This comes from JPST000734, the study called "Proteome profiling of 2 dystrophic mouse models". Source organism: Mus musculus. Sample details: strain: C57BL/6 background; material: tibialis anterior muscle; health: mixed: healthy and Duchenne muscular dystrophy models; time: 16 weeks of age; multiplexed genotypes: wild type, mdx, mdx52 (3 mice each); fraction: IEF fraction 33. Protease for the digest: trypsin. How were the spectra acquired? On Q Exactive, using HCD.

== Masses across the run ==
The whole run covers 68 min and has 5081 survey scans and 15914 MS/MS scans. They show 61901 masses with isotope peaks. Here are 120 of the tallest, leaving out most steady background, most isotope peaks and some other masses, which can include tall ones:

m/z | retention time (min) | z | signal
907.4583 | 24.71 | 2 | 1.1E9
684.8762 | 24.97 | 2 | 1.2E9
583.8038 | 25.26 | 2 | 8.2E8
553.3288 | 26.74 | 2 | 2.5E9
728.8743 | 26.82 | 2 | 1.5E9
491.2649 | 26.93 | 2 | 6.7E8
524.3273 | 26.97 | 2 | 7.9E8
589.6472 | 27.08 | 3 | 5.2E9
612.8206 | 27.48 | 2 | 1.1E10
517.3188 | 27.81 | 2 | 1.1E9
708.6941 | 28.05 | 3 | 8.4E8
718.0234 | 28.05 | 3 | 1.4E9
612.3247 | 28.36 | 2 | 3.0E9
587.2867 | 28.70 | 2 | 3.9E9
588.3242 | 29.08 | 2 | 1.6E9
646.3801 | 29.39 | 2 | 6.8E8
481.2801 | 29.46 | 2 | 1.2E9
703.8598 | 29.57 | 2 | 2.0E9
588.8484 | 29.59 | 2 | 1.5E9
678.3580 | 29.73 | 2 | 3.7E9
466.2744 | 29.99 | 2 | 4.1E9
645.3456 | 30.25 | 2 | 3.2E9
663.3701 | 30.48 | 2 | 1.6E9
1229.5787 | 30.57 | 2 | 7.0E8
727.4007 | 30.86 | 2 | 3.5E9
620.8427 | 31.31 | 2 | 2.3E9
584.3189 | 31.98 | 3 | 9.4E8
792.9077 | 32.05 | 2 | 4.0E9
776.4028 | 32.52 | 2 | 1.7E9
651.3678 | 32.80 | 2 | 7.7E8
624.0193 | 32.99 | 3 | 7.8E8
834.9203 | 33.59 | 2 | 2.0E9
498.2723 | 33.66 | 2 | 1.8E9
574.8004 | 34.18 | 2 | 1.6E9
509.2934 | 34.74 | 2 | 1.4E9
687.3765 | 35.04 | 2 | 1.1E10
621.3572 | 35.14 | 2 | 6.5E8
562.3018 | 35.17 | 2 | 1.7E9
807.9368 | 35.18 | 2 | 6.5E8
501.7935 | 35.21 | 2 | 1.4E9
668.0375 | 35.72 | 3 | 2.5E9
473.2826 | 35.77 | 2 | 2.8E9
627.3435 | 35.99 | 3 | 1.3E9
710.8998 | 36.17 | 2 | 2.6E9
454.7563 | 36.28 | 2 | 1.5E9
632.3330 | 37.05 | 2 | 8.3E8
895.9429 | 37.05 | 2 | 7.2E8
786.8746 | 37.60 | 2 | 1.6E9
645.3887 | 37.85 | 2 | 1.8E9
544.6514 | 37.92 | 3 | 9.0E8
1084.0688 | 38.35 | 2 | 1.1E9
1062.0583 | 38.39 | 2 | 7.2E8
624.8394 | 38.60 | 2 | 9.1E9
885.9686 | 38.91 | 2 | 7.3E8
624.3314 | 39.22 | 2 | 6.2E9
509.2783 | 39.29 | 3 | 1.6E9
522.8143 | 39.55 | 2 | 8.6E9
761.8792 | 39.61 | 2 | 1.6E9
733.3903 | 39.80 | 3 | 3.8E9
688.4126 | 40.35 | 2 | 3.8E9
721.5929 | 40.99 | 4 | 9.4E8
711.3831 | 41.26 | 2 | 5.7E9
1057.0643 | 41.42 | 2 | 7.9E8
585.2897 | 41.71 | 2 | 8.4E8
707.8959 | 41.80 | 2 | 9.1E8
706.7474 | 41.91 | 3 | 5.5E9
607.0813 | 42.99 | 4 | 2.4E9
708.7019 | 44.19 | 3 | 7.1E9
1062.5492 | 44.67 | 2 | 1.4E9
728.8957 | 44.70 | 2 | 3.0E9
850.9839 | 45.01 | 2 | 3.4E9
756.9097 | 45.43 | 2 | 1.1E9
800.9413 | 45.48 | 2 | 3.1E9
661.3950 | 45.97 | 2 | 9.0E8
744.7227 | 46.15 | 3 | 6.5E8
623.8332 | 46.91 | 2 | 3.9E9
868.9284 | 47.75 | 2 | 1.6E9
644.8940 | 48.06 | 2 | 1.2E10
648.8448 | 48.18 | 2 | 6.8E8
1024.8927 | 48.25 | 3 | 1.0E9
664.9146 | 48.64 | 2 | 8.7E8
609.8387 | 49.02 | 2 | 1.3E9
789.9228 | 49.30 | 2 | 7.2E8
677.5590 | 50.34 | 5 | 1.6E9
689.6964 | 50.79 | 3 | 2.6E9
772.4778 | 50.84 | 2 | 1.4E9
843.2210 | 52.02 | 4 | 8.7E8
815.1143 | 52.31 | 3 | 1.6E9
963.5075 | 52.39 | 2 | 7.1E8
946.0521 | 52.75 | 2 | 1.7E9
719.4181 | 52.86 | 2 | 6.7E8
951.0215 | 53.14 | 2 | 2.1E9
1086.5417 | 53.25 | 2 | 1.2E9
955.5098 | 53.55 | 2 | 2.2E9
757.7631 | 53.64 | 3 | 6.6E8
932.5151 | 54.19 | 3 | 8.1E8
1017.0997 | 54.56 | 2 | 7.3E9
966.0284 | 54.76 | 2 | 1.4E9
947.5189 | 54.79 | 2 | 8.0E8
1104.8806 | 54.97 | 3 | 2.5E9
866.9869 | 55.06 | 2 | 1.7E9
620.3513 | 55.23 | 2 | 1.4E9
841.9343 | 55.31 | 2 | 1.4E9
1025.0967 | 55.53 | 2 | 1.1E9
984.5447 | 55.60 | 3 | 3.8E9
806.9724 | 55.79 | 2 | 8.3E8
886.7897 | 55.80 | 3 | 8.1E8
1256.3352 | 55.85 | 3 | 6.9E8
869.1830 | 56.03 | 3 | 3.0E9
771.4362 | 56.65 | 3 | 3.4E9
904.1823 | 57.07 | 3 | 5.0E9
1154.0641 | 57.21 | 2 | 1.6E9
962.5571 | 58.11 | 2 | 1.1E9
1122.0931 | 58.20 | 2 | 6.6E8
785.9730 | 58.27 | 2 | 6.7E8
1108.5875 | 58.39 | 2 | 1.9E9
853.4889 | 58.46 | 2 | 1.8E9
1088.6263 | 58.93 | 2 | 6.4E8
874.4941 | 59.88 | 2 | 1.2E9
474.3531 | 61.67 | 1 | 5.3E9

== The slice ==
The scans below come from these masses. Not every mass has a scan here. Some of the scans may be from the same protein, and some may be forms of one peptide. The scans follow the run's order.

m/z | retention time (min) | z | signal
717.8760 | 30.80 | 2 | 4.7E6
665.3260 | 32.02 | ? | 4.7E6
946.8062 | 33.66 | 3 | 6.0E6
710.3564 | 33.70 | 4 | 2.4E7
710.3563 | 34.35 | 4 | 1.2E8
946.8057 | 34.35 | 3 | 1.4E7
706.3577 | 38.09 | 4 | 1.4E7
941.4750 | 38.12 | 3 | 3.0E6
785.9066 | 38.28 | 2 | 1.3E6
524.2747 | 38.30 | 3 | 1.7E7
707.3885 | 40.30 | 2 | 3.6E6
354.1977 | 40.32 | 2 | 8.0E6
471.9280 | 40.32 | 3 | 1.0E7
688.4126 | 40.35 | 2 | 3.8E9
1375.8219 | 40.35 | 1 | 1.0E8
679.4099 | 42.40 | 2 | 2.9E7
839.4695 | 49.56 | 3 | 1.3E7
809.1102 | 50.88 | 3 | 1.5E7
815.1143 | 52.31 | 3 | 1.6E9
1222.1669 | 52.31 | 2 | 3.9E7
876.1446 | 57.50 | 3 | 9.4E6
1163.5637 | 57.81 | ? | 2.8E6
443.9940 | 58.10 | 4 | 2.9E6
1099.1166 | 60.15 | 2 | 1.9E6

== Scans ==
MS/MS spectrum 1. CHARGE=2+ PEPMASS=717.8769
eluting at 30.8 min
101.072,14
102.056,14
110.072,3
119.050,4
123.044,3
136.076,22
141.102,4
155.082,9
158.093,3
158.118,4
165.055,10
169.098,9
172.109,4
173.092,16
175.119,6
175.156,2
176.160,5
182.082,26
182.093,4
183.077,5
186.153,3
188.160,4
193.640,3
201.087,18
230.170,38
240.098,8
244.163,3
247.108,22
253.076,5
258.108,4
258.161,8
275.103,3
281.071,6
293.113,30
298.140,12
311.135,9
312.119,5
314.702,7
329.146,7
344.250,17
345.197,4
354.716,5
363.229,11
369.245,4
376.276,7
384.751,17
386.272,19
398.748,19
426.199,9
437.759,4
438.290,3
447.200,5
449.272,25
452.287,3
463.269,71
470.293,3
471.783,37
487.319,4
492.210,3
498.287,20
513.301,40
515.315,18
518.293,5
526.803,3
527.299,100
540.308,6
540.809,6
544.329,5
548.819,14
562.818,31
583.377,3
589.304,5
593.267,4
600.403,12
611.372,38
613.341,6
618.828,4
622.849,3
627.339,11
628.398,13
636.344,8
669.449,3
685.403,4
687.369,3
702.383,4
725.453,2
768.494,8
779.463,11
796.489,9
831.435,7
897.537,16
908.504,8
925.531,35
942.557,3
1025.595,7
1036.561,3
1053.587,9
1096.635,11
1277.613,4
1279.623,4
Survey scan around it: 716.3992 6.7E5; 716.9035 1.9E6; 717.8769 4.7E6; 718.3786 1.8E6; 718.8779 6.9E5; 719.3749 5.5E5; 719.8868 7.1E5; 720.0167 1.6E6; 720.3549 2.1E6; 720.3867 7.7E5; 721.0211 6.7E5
Ion assignments:
- 527.299: b7++
- 463.269: b6++
- 611.372: b3-NH3
- 230.170: cleaved tag
- 925.531: b6
- 562.818: b8++
- 293.113: y2-H2O
- 182.082: y1
- 136.076: imm. Y
- 498.287: b2-NH3
- 386.272: b1
- 398.748: b5++
- 515.315: b2
- 201.087: internal AE
- 173.092: internal AE-CO
- 897.537: a6
- 101.072: imm. Q
- 102.056: imm. E
- 628.398: b3
- 298.140: internal PAE
- 600.403: a3
- 627.339: b9++
- 779.463: b5-NH3
- 426.199: internal PAEQ
- 169.098: internal PA
- 311.135: internal AEQ-H2O
- 796.489: b5
- 1053.587: b7
- 240.098: internal EQ-H2O
- 908.504: b6-NH3
- 768.494: a5
- 1025.595: a7
- 329.146: internal AEQ
- 183.077: internal AE-H2O
- 518.293: b7-H2O++
- 618.828: b9-NH3++
- 487.319: a2
- 258.108: internal EQ
- 141.102: internal PA-CO
- 492.210: y4-H2O
- 1036.561: b7-NH3
- 725.453: b4
Best candidate: (tmt)-RELPAEQAEY
Conf.: 99%

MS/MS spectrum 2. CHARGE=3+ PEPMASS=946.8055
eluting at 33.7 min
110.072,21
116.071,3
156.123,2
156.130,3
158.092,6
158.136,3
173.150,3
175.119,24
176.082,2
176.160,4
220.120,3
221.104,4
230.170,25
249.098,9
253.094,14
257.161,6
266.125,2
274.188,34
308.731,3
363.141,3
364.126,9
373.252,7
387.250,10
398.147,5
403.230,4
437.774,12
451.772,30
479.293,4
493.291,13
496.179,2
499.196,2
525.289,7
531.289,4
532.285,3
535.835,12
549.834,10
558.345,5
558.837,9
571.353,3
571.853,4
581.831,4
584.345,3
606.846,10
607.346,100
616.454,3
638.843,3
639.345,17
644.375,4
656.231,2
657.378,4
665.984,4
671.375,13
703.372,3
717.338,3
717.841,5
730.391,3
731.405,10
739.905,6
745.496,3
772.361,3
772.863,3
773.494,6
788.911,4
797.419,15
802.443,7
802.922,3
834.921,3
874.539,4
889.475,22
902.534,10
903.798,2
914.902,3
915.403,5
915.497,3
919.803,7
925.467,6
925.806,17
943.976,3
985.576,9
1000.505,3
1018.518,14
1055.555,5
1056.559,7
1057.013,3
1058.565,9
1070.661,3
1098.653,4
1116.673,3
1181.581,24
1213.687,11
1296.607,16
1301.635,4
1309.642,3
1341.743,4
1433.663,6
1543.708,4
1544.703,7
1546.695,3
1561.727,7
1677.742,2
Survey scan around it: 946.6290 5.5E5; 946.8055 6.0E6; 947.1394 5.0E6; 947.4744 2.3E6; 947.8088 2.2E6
Ion assignments:
- 274.188: y2
- 451.772: b4++
- 230.170: cleaved tag
- 1181.581: y10
- 175.119: y1
- 889.475: y8
- 110.072: imm. H
- 925.806: prec-CH4SO+++ iso1
- 639.345: b7++
- 1296.607: y11
- 253.094: internal HD
- 1018.518: y9
- 1213.687: b7-CH4SO
- 731.405: y6
- 387.250: b3++
- 902.534: b4
- 985.576: b5-CH4SO
- 802.443: y7
- 1561.727: y13
- 1544.703: y13-NH3
- 525.289: b5++
- 1433.663: y12
- 158.092: y1-NH3
- 925.467: prec-CH4SO+++
- 773.494: b3
- 257.161: y2-NH3
- 717.841: y12++ iso1
- 531.289: y4
- 581.831: b6++
- 403.230: y3
- 1098.653: b6-CH4SO
- 874.539: a4
- 644.375: y5
- 1341.743: b8-CH4SO
- 1543.708: y13-H2O
- 772.863: y13-H2O++ iso1
- 703.372: b8++
- 616.454: a2
- 717.338: y12++
- 772.361: y13-H2O++
- 1000.505: y9-H2O
- 745.496: a3
- 496.179: internal N(deam)QHD
- 266.125: internal QH
Best candidate: (tmt)-GK(tmt)EEM(ox)LN(deam)QHDYESASLQEVR
Conf.: 98%

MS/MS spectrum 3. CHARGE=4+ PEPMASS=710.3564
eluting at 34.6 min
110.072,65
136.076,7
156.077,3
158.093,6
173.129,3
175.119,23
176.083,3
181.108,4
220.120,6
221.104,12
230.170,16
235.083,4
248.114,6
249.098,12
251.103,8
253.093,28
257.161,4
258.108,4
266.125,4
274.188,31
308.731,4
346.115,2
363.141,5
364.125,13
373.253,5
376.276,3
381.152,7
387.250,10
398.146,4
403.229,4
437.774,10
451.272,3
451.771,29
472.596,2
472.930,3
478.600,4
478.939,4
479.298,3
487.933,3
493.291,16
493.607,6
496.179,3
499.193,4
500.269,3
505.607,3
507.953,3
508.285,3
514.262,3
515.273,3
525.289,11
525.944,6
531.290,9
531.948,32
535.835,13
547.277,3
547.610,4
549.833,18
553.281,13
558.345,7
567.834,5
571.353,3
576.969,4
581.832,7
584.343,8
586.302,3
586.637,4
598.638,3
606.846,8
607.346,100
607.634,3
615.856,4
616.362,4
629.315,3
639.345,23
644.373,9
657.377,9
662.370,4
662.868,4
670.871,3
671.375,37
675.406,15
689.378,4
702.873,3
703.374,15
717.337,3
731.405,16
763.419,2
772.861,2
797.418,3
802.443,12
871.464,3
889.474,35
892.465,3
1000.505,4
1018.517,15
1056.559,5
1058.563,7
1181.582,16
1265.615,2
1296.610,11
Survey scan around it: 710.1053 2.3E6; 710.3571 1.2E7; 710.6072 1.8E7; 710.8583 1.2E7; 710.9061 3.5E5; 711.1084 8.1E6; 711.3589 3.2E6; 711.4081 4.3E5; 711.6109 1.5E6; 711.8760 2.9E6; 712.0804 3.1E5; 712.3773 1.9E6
Same neutral mass as scan 2, in a different charge state. Shared peaks include scan 2's y5, y6, y7, y8, y9, y10, y11 and y12++.
Ion assignments:
- 110.072: imm. H
- 889.474: y8
- 274.188: y2
- 451.771: b4++
- 253.093: internal HD
- 175.119: y1
- 639.345: b7++
- 731.405: y6
- 1181.582: y10
- 230.170: cleaved tag
- 703.374: b8++
- 1018.517: y9
- 553.281: b10+++
- 802.443: y7
- 1296.610: y11
- 525.289: b5++
- 387.250: b3++
- 531.290: y4
- 644.373: y5
- 381.152: internal N(deam)QH
- 581.832: b6++
- 136.076: imm. Y
- 158.093: y1-NH3
- 257.161: y2-NH3
- 1000.505: y9-H2O
- 266.125: internal QH
- 258.108: internal QE
- 403.229: y3
- 717.337: y12++
- 607.634: b11+++
- 496.179: internal N(deam)QHD
- 871.464: y8-H2O
- 514.262: y4-NH3
Best candidate: (tmt)-GK(tmt)EEM(ox)LN(deam)QHDYESASLQEVR
Conf.: 95%

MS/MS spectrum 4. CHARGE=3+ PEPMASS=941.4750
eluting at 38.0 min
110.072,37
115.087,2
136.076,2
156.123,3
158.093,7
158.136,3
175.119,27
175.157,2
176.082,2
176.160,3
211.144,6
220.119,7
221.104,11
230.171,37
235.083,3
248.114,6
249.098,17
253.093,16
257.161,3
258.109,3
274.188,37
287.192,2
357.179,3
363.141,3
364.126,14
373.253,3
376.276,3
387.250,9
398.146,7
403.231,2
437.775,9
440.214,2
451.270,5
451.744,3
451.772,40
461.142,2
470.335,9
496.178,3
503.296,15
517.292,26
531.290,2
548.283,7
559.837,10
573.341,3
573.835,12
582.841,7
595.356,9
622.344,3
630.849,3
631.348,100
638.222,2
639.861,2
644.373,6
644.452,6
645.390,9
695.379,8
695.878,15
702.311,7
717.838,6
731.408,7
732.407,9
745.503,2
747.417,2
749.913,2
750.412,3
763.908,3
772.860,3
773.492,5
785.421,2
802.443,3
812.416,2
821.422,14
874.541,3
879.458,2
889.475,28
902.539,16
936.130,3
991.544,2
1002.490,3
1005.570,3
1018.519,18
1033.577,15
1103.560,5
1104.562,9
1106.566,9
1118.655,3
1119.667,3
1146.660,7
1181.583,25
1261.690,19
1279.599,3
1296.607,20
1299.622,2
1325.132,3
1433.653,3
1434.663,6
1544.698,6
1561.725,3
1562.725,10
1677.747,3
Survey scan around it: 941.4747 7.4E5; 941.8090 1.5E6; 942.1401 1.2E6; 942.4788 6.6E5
Compared with scan 2, this peptide measures about 15.99 Da lighter. The peaks in common include that scan's y5, y6, y7, y8, y9, y10, y11 and y13. Moved by the same mass, divided by the ion's charge: that scan's b5++ to 517.292, b6++ to 573.835, b7++ to 631.348, b8++ to 695.379.
Ion assignments:
- 631.348: b7++
- 451.772: b4++
- 230.171: cleaved tag
- 110.072: imm. H
- 274.188: y2
- 889.475: y8
- 175.119: y1
- 517.292: b5++
- 1181.583: y10
- 1296.607: y11
- 1261.690: b7
- 1018.519: y9
- 902.539: b4
- 253.093: internal HD
- 1033.577: b5
- 821.422: b10++
- 573.835: b6++
- 387.250: b3++
- 695.379: b8++
- 158.093: y1-NH3
- 731.408: y6
- 1146.660: b6
- 1544.698: y13-NH3
- 644.373: y5
- 644.452: b2
- 773.492: b3
- 874.541: a4
- 802.443: y7
- 763.908: b9++
- 496.178: internal N(deam)QHD
- 257.161: y2-NH3
- 622.344: b7-H2O++
- 258.109: internal QE
- 357.179: internal LN(deam)Q
- 1561.725: y13
- 772.860: y13-NH3++
- 745.503: a3
- 531.290: y4
- 287.192: b1
- 136.076: imm. Y
- 812.416: b10-H2O++
- 403.231: y3
- 785.421: y7-NH3
Best candidate: (tmt)-GK(tmt)EEMLN(deam)QHDYESASLQEVR
Conf.: 99%

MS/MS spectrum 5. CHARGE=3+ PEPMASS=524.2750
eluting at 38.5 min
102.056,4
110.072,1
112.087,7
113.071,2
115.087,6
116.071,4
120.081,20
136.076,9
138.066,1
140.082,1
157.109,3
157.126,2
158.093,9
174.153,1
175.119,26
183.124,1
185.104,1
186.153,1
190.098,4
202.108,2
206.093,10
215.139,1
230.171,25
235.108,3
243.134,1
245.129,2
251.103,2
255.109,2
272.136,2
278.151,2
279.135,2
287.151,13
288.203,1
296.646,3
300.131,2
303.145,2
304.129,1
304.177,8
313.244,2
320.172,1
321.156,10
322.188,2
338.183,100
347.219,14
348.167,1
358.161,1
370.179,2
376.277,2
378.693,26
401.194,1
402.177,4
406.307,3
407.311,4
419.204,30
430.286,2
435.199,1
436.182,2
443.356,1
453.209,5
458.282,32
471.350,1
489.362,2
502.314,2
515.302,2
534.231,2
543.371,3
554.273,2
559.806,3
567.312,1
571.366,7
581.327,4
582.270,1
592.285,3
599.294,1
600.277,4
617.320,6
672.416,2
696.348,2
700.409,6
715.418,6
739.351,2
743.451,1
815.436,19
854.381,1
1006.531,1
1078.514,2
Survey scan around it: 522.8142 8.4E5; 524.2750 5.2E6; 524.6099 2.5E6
Ion assignments:
- 338.183: y2
- 458.282: b1
- 419.204: internal DFR
- 378.693: y5++
- 175.119: y1
- 230.171: cleaved tag
- 120.081: imm. F
- 815.436: b4
- 321.156: y2-NH3
- 136.076: imm. Y
- 158.093: y1-NH3
- 304.177: internal FR
- 571.366: b2
- 112.087: imm. R-NH3
- 700.409: b3
- 617.320: b7++
- 453.209: y3
- 102.056: imm. E
- 157.109: y1-H2O
- 559.806: b6++
- 543.371: a2
- 296.646: y4-NH3++
- 592.285: y4-NH3
- 534.231: internal DFRD
- 370.179: y5-NH3++
- 672.416: a3
- 272.136: internal RD
- 430.286: a1
- 436.182: y3-NH3
- 739.351: y5-NH3
- 582.270: internal FRDY
- 320.172: y2-H2O
- 435.199: y3-H2O
- 243.134: internal LE
- 854.381: y6-NH3
- 215.139: internal LE-CO
- 358.161: internal LED
Best candidate: (tmt)-K(succ)LEDFRDYR
Conf.: 90%

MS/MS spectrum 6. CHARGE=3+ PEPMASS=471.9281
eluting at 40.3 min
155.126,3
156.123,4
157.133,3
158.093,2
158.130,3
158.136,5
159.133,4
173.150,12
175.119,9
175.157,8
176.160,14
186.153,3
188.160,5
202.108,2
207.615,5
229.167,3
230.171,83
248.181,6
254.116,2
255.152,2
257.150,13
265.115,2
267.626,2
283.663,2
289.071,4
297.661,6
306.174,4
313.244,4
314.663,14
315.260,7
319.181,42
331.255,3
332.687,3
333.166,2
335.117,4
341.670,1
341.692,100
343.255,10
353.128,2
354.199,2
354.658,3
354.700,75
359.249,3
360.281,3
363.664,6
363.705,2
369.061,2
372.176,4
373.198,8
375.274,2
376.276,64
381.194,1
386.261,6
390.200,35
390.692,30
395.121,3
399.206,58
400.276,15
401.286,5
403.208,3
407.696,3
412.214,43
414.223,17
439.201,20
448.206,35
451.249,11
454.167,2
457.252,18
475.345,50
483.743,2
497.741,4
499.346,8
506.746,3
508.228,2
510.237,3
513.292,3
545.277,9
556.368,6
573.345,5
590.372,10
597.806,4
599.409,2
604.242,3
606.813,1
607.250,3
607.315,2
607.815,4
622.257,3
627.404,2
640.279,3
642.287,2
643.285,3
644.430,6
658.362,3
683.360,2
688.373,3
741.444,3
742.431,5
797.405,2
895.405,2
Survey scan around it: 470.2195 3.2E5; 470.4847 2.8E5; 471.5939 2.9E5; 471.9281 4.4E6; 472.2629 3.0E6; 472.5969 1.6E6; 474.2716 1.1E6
Ion assignments:
- 230.171: cleaved tag
- 376.276: y1
- 475.345: y2
- 400.276: b2
- 314.663: y3++
- 343.255: b1
- 499.346: b3
- 315.260: a1
- 363.664: y4-NH3++
- 372.176: y4++
- 359.249: y1-NH3
- 407.696: y5++
Best candidate: (tmt)-LGVTADDVK(tmt) and a calcium ion in place of two protons (+37.947 Da), position not fixed by the fragments
Conf.: 90%

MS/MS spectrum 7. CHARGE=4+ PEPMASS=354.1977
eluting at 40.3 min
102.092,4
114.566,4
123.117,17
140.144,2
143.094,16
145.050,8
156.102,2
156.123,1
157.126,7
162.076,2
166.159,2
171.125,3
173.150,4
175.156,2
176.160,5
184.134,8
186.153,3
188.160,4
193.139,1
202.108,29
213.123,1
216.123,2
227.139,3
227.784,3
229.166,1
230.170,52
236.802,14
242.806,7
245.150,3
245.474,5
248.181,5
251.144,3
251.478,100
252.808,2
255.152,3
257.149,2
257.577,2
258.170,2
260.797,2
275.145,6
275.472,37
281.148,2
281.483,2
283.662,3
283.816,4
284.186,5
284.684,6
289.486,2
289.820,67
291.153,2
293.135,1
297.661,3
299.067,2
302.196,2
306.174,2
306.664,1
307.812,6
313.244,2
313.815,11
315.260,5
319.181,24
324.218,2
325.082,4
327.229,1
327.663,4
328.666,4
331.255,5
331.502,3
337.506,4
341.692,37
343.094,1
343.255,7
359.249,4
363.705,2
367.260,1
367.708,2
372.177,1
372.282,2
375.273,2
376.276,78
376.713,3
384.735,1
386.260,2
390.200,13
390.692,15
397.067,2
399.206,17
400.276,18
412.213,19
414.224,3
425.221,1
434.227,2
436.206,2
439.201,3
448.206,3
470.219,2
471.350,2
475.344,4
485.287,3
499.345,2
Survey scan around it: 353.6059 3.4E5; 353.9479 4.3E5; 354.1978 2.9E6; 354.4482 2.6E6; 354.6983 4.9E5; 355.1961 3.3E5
Same neutral mass as scan 6, at another charge and at about the same time. Recurring here: scan 6's b1, b2, b3, y1, y2 and y4++.
Ion assignments:
- 376.276: y1
- 230.170: cleaved tag
- 400.276: b2
- 343.255: b1
- 315.260: a1
- 475.344: y2
- 359.249: y1-NH3
- 471.350: a3
- 499.345: b3
- 372.282: a2
- 372.177: y4++
Best candidate: (tmt)-LGVTADDVK(tmt) with a calcium ion in place of two protons (+37.947 Da); the site is not settled
Conf.: 90%

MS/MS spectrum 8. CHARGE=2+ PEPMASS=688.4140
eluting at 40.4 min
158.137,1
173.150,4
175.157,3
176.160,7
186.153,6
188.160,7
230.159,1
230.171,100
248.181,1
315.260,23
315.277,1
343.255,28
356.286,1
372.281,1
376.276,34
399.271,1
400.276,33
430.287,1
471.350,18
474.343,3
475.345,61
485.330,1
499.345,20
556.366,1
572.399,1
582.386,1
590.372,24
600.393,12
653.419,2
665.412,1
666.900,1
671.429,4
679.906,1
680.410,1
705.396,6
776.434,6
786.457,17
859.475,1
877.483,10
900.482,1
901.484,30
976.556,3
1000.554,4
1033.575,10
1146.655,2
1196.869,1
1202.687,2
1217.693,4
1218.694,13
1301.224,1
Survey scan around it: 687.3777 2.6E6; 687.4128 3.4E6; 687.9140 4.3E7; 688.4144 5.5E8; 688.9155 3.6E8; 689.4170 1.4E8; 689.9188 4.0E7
Relative to scan 7, the neutral mass is about 37.95 Da lighter. Shared peaks include scan 7's b1, b2, b3, y1 and y2.
Ion assignments:
- 230.171: cleaved tag
- 475.345: y2
- 376.276: y1
- 400.276: b2
- 901.484: b7
- 343.255: b1
- 590.372: y3
- 315.260: a1
- 499.345: b3
- 471.350: a3
- 786.457: b6
- 600.393: b4
- 1033.575: y8
- 877.483: y6
- 776.434: y5
- 705.396: y4
- 1000.554: b8
- 671.429: b5
- 976.556: y7
- 653.419: b5-H2O
- 572.399: a4
- 680.410: prec-NH3++ iso1
- 372.281: a2
- 679.906: prec-NH3++
- 859.475: y6-H2O
- 582.386: b4-H2O
Best candidate: (tmt)-LGVTADDVK(tmt)
Conf.: 99%

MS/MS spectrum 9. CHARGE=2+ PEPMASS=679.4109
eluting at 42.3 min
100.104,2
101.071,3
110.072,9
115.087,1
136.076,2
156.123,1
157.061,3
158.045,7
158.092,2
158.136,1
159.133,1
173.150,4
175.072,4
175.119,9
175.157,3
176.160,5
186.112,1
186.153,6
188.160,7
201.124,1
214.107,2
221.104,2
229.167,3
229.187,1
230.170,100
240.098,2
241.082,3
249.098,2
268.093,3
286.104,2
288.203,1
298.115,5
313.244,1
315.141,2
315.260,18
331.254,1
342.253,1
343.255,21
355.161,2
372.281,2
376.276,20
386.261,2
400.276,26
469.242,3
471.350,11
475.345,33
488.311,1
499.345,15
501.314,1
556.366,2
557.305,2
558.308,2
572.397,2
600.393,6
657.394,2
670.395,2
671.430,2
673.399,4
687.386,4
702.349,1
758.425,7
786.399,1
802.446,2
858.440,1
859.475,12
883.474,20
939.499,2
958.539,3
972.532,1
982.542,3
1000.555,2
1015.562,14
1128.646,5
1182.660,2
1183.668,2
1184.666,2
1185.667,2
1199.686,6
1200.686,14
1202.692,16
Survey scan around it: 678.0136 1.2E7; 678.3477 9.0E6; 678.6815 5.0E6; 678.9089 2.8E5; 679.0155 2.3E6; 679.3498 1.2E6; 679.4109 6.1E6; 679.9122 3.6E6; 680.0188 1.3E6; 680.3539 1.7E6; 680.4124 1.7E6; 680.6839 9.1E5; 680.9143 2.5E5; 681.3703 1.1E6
Ion assignments:
- 230.170: cleaved tag
- 475.345: y2
- 400.276: b2
- 343.255: b1
- 376.276: y1
- 883.474: b7
- 315.260: a1
- 499.345: b3
- 1015.562: y8
- 859.475: y6
- 471.350: a3
- 758.425: y5
- 600.393: b4
- 687.386: y4
- 982.542: b8
- 958.539: y7
- 572.397: a4
- 671.430: b5
- 372.281: a2
- 201.124: internal VT
Best candidate: (tmt)-LGVTAD(-h2o)DVK(tmt)
Conf.: 45%
Also possible: (tmt)-LGVTADD(-h2o)VK(tmt), 45%
The fragments leave the site open.

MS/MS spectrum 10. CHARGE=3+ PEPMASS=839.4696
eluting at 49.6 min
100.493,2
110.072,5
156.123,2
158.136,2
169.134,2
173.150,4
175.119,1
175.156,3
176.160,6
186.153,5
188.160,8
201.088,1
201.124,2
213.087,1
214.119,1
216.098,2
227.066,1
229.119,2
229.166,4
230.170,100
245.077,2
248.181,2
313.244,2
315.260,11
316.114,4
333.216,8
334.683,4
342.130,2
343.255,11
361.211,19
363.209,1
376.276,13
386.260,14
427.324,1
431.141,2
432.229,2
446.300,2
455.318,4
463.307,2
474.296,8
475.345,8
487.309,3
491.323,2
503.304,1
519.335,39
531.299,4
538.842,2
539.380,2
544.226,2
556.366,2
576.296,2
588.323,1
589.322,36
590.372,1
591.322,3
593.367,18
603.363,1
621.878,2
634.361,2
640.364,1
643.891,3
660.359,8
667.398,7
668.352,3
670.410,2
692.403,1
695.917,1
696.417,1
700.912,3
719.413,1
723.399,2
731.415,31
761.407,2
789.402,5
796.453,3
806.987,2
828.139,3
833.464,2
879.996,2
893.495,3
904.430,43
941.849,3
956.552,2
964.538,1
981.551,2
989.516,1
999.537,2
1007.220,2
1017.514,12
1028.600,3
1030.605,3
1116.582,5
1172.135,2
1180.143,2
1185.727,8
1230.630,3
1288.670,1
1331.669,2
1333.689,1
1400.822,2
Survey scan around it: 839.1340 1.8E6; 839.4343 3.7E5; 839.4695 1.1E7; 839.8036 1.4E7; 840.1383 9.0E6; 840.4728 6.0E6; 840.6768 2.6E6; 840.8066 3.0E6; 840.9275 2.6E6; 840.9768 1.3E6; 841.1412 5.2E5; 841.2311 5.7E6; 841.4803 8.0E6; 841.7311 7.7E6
Ion assignments:
- 230.170: cleaved tag
- 904.430: b6
- 519.335: y2
- 589.322: b3
- 731.415: y4
- 361.211: b1
- 593.367: y6++
- 376.276: y1
- 1017.514: b7
- 333.216: a1
- 474.296: b2
- 660.359: b4
- 1185.727: y6
- 667.398: internal PK(tmt)PD
- 789.402: b5
- 1116.582: b8
- 455.318: internal PK(tmt)
- 316.114: internal DAE
- 643.891: y7++
- 700.912: y8++
- 893.495: b12++
- 1230.630: b9
- 999.537: b14++
- 446.300: a2
- 833.464: prec-H2O+++
- 670.410: internal NTPK(tmt)
- 634.361: y3
- 245.077: internal ED
- 806.987: y10++
- 431.141: internal DAED
- 761.407: a5
- 201.124: internal LD-CO
- 1331.669: b10
- 216.098: internal NT
- 229.119: internal LD
- 1400.822: y8
- 556.366: internal TPK(tmt)
- 214.119: internal VN
- 201.088: internal AE
- 427.324: internal PK(tmt)-CO
- 989.516: a7
- 692.403: y8-NH3++
- 964.538: y13++
- 227.066: internal ED-H2O
- 213.087: internal PD
Best candidate: (tmt)-MLDAEDIVNTPK(tmt)PDE(me)K(tmt)
Conf.: 90%

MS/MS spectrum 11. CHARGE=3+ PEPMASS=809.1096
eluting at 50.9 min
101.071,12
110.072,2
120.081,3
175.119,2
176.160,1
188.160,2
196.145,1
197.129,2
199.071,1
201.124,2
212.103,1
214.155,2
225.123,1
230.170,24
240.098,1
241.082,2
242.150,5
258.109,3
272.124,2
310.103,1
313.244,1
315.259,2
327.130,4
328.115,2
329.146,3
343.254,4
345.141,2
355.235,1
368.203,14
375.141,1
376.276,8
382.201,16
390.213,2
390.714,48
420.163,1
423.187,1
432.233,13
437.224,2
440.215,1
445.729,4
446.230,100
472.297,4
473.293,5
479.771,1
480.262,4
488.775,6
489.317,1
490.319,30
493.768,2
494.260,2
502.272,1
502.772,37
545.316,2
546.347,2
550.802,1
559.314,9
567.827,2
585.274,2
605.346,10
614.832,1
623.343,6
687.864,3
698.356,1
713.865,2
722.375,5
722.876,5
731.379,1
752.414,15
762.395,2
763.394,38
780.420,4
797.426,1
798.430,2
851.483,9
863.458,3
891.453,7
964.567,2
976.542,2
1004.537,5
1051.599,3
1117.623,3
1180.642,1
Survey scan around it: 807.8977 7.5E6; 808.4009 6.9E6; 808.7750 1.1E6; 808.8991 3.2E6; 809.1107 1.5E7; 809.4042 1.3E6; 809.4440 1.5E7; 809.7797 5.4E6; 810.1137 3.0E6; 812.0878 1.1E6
Ion assignments:
- 446.230: b6++
- 763.394: b5
- 502.772: b7++
- 490.319: y2
- 230.170: cleaved tag
- 382.201: b5++
- 752.414: y4
- 101.071: imm. Q
- 605.346: y3
- 559.314: b8++
- 851.483: y5
- 376.276: y1
- 891.453: b6
- 623.343: b9++
- 722.876: b11-H2O++ iso1
- 1004.537: b7
- 473.293: y2-NH3
- 242.150: internal QL
- 722.375: b11-H2O++
- 472.297: b2
- 327.130: internal QES-H2O
- 343.254: b1
- 1051.599: y7
- 687.864: b10++
- 863.458: a6
- 1117.623: b8
- 120.081: imm. F
- 258.109: internal QE
- 494.260: b7-NH3++
- 964.567: y6
- 214.155: internal QL-CO
- 493.768: b7-H2O++
- 437.224: b6-H2O++
- 345.141: internal QES
- 315.259: a1
- 110.072: imm. H
- 201.124: internal SL
- 976.542: a7
- 1180.642: y8
- 614.832: b9-NH3++
- 420.163: internal GD(-h2o)HQ
- 240.098: internal QE-H2O
- 550.802: b8-NH3++
- 355.235: internal QLL
- 731.379: b11++
Best candidate: (tmt)-LEGD(-h2o)HQLLQESLVFDNK(tmt)
Conf.: 85%

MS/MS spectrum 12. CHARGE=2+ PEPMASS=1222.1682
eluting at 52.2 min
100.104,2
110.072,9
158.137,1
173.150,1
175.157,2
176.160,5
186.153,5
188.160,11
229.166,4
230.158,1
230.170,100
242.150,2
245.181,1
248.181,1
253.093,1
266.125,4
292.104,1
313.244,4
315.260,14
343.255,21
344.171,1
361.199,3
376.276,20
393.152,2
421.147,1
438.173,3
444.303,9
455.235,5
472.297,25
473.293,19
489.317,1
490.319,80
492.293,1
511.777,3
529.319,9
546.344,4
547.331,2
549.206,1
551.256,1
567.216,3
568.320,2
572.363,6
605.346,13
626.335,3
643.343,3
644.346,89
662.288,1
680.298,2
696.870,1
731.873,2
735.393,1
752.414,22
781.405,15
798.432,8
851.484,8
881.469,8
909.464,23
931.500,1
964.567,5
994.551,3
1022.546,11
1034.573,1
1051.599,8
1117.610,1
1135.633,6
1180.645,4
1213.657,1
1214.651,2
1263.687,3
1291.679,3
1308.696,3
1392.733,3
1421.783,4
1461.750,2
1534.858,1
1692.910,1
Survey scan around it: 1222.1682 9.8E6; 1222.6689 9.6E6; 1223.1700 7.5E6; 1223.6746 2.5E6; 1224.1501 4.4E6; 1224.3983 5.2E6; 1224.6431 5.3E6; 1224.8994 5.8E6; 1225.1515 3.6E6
Relative to scan 11, the neutral mass is about 18.01 Da heavier. Shared peaks include that scan's y1, y2, y3, y4, y5, y6, y7 and y8. Moved by the same mass, divided by the ion's charge: that scan's b5 to 781.405, b6 to 909.464, b7 to 1022.546, b8 to 1135.633, b8++ to 568.320.
Ion assignments:
- 230.170: cleaved tag
- 644.346: b4
- 490.319: y2
- 472.297: b2
- 909.464: b6
- 752.414: y4
- 343.255: b1
- 376.276: y1
- 473.293: y2-NH3
- 781.405: b5
- 315.260: a1
- 605.346: y3
- 1022.546: b7
- 529.319: b3
- 110.072: imm. H
- 444.303: a2
- 1051.599: y7
- 851.484: y5
- 881.469: a6
- 1135.633: b8
- 964.567: y6
- 1180.645: y8
- 266.125: internal HQ
- 1421.783: y10
- 1291.679: y9-NH3
- 1263.687: b9
- 438.173: internal GDHQ
- 1308.696: y9
- 1392.733: b10
- 626.335: b4-H2O
- 994.551: a7
- 731.873: b11-NH3++
- 242.150: internal QL
- 568.320: b8++
- 1461.750: b11-H2O
- 1213.657: prec-NH3++
- 253.093: internal DH
- 1534.858: y11
- 696.870: b10++
- 492.293: internal HQLL
- 735.393: y4-NH3
- 1034.573: y7-NH3
Best candidate: (tmt)-LEGDHQLLQESLVFDNK(tmt)
Conf.: 99%

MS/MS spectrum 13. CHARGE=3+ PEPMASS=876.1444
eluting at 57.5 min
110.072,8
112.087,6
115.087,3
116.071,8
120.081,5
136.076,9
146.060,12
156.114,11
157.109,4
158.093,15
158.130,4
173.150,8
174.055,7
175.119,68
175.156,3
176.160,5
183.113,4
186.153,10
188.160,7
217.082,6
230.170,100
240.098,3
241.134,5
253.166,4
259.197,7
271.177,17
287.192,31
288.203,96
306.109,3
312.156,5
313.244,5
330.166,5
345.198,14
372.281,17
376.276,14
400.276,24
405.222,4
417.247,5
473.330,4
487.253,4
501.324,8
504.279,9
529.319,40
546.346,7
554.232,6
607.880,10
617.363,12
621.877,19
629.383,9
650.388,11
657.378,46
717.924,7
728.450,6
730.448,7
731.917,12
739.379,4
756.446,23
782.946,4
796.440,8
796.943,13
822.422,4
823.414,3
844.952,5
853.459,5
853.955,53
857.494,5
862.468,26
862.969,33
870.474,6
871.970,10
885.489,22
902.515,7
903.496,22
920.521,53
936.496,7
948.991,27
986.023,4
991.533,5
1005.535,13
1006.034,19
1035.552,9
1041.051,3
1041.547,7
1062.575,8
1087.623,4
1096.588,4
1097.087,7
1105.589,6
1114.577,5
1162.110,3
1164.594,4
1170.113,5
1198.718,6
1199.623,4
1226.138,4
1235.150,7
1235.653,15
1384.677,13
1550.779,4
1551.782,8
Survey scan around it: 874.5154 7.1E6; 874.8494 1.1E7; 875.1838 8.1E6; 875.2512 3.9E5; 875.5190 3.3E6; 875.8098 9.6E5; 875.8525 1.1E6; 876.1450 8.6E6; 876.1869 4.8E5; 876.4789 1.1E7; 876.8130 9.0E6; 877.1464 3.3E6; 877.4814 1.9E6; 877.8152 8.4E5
Ion assignments:
- 230.170: cleaved tag
- 288.203: y2
- 175.119: y1
- 920.521: y7
- 853.955: b11++
- 657.378: b4
- 529.319: b3
- 862.969: y12-H2O++ iso1
- 287.192: b1
- 948.991: b12++
- 862.468: y12-H2O++
- 400.276: b2
- 756.446: b5
- 903.496: y7-NH3
- 885.489: b6
- 1006.034: b13++ iso1
- 621.877: b7++
- 372.281: a2
- 271.177: y2-NH3
- 158.093: y1-NH3
- 1005.535: b13++
- 1384.677: y11
- 796.943: b10++ iso1
- 617.363: y5
- 731.917: b9++
- 650.388: b8++
- 629.383: a4
- 504.279: y4
- 1035.552: y8
- 136.076: imm. Y
- 501.324: a3
- 796.440: b10++
- 902.515: y7-H2O
- 259.197: a1
- 1097.087: b15-NH3++
- 1041.547: y15-NH3++ iso1
- 730.448: y6
- 728.450: a5
- 870.474: prec-NH3+++
- 1105.589: b15++
- 217.082: internal SE
- 112.087: imm. R-NH3
- 1170.113: b16++
- 857.494: a6
- 417.247: y3
- 844.952: b11-H2O++
- 312.156: internal LSE-H2O
- 330.166: internal LSE
- 1096.588: b15-H2O++
- 487.253: y4-NH3
- 157.109: y1-H2O
- 1164.594: y9
- 306.109: internal DW(kyn)
- 1162.110: y17-NH3++
- 1041.051: y15-NH3++
Best candidate: (tmt)-GLEQVEK(tmt)GYEDW(kyn)LLSEIR
Conf.: 90%

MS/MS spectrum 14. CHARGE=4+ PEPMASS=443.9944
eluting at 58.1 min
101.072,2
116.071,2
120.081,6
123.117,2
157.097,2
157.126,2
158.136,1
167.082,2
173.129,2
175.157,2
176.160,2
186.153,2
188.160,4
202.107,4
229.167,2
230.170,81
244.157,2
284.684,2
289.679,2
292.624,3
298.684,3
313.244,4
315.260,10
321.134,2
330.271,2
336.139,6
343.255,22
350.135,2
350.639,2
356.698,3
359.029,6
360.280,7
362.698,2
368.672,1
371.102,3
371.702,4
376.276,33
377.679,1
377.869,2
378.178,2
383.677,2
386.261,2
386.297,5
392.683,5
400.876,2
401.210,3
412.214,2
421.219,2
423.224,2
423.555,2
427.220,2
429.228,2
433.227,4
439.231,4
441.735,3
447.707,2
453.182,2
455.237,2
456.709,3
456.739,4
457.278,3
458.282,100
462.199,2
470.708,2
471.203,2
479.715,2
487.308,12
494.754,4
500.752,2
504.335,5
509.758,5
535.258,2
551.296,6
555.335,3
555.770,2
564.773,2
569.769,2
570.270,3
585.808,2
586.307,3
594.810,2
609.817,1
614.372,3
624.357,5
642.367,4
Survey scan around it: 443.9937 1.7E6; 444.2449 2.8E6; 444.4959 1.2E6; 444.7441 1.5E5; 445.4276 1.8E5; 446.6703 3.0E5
Ion assignments:
- 458.282: b2
- 230.170: cleaved tag
- 376.276: y1
- 343.255: b1
- 487.308: y2-NH3
- 315.260: a1
- 120.081: imm. F
- 509.758: y6++
- 624.357: b4-H2O
- 504.335: y2
- 642.367: b4
- 555.335: b3
- 614.372: a4
- 500.752: y6-H2O++
- 101.072: imm. Q
- 244.157: y2-NH3++
- 427.220: y5-H2O++
- 609.817: y8++
Best candidate: (tmt)-LDPSIFESLQK(tmt) and a calcium ion in place of two protons (+37.947 Da), position not fixed by the fragments
Conf.: 90%

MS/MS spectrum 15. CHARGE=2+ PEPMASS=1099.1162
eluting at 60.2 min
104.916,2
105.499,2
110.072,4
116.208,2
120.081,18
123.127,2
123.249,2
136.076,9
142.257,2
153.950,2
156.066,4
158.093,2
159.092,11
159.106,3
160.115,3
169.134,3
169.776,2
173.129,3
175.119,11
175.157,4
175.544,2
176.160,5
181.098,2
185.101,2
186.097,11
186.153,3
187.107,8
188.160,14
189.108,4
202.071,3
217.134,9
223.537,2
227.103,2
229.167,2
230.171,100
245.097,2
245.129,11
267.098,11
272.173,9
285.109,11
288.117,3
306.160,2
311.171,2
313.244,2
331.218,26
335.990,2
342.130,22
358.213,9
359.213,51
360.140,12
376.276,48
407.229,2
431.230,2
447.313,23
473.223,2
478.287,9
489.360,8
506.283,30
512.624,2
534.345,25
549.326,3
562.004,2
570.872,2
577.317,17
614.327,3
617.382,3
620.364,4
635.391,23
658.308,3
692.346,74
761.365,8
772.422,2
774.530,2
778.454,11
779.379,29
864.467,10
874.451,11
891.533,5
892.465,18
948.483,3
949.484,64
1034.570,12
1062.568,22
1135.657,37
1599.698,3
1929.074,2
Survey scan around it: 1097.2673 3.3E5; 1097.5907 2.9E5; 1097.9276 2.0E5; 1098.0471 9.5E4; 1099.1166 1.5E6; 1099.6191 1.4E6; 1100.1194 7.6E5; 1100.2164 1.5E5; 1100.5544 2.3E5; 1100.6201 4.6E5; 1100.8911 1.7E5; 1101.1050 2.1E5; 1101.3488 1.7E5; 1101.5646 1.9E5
Ion assignments:
- 230.171: cleaved tag
- 692.346: b4
- 949.484: b7
- 359.213: b1
- 376.276: y1
- 1135.657: y8
- 506.283: b2
- 779.379: b5
- 331.218: a1
- 534.345: y3
- 447.313: y2
- 635.391: y4
- 1062.568: b8
- 120.081: imm. F
- 892.465: b6
- 577.317: b3
- 1034.570: a8
- 778.454: y5
- 874.451: b6-H2O
- 245.129: internal PF
- 864.467: a6
- 358.213: internal IPF
- 478.287: a2
- 217.134: internal PF-CO
- 761.365: b5-H2O
- 891.533: y6
- 549.326: a3
- 617.382: y4-H2O
Best candidate: (tmt)-EFADSLGIPFLE(me)TSAK(tmt)
Conf.: 90%

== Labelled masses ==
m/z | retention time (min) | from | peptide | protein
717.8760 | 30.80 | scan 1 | (tmt)-RELPAEQAEY | Actn3
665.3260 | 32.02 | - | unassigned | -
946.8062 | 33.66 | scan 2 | (tmt)-GK(tmt)EEM(ox)LN(deam)QHDYESASLQEVR | Actn3
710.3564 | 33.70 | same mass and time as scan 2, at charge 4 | (tmt)-GK(tmt)EEM(ox)LN(deam)QHDYESASLQEVR | Actn3
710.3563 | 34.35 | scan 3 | (tmt)-GK(tmt)EEM(ox)LN(deam)QHDYESASLQEVR | Actn3
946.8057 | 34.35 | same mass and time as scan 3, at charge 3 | (tmt)-GK(tmt)EEM(ox)LN(deam)QHDYESASLQEVR | Actn3
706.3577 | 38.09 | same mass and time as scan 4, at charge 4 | (tmt)-GK(tmt)EEMLN(deam)QHDYESASLQEVR | Actn3
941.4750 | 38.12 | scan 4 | (tmt)-GK(tmt)EEMLN(deam)QHDYESASLQEVR | Actn3
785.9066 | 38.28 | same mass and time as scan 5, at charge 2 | (tmt)-K(succ)LEDFRDYR | Actn3 (or a close relative)
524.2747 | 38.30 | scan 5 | (tmt)-K(succ)LEDFRDYR | Actn3 (or a close relative)
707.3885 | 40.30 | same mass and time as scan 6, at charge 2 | (tmt)-LGVTADDVK(tmt) plus a calcium ion in place of two protons (+37.947 Da), site not determined | Mdh1
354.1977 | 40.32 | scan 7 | (tmt)-LGVTADDVK(tmt), carrying a calcium ion in place of two protons (+37.947 Da) at an undetermined site | Mdh1
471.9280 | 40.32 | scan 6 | (tmt)-LGVTADDVK(tmt) with a calcium ion in place of two protons (+37.947 Da); the site is not settled | Mdh1
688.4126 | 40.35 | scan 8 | (tmt)-LGVTADDVK(tmt) | Mdh1
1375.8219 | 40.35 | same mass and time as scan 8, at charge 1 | (tmt)-LGVTADDVK(tmt) | Mdh1
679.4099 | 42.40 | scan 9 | (tmt)-LGVTAD(-h2o)DVK(tmt) (site uncertain) | Mdh1
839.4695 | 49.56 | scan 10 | (tmt)-MLDAEDIVNTPK(tmt)PDE(me)K(tmt) | Actn3
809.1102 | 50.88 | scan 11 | (tmt)-LEGD(-h2o)HQLLQESLVFDNK(tmt) | Actn3
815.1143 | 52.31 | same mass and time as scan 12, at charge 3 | (tmt)-LEGDHQLLQESLVFDNK(tmt) | Actn3
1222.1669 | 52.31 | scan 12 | (tmt)-LEGDHQLLQESLVFDNK(tmt) | Actn3
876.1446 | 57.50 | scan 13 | (tmt)-GLEQVEK(tmt)GYEDW(kyn)LLSEIR | Actn3
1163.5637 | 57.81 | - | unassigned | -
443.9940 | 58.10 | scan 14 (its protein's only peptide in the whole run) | (tmt)-LDPSIFESLQK(tmt), carrying a calcium ion in place of two protons (+37.947 Da) at an undetermined site | Ruvbl1 (rests on one peptide)
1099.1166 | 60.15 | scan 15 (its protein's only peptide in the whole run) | (tmt)-EFADSLGIPFLE(me)TSAK(tmt) | Rab1a (rests on one peptide)

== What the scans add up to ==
- Scans 1, 2, 3, 4, 5, 10, 11, 12 and 13: 6 peptides of Alpha-actinin-3 (Actn3, O88990). These scans cover residues 234-249, 325-333, 383-400, 425-444, 701-717 and 858-867 of its 900 residues. 1 of the peptides could also come from a close relative.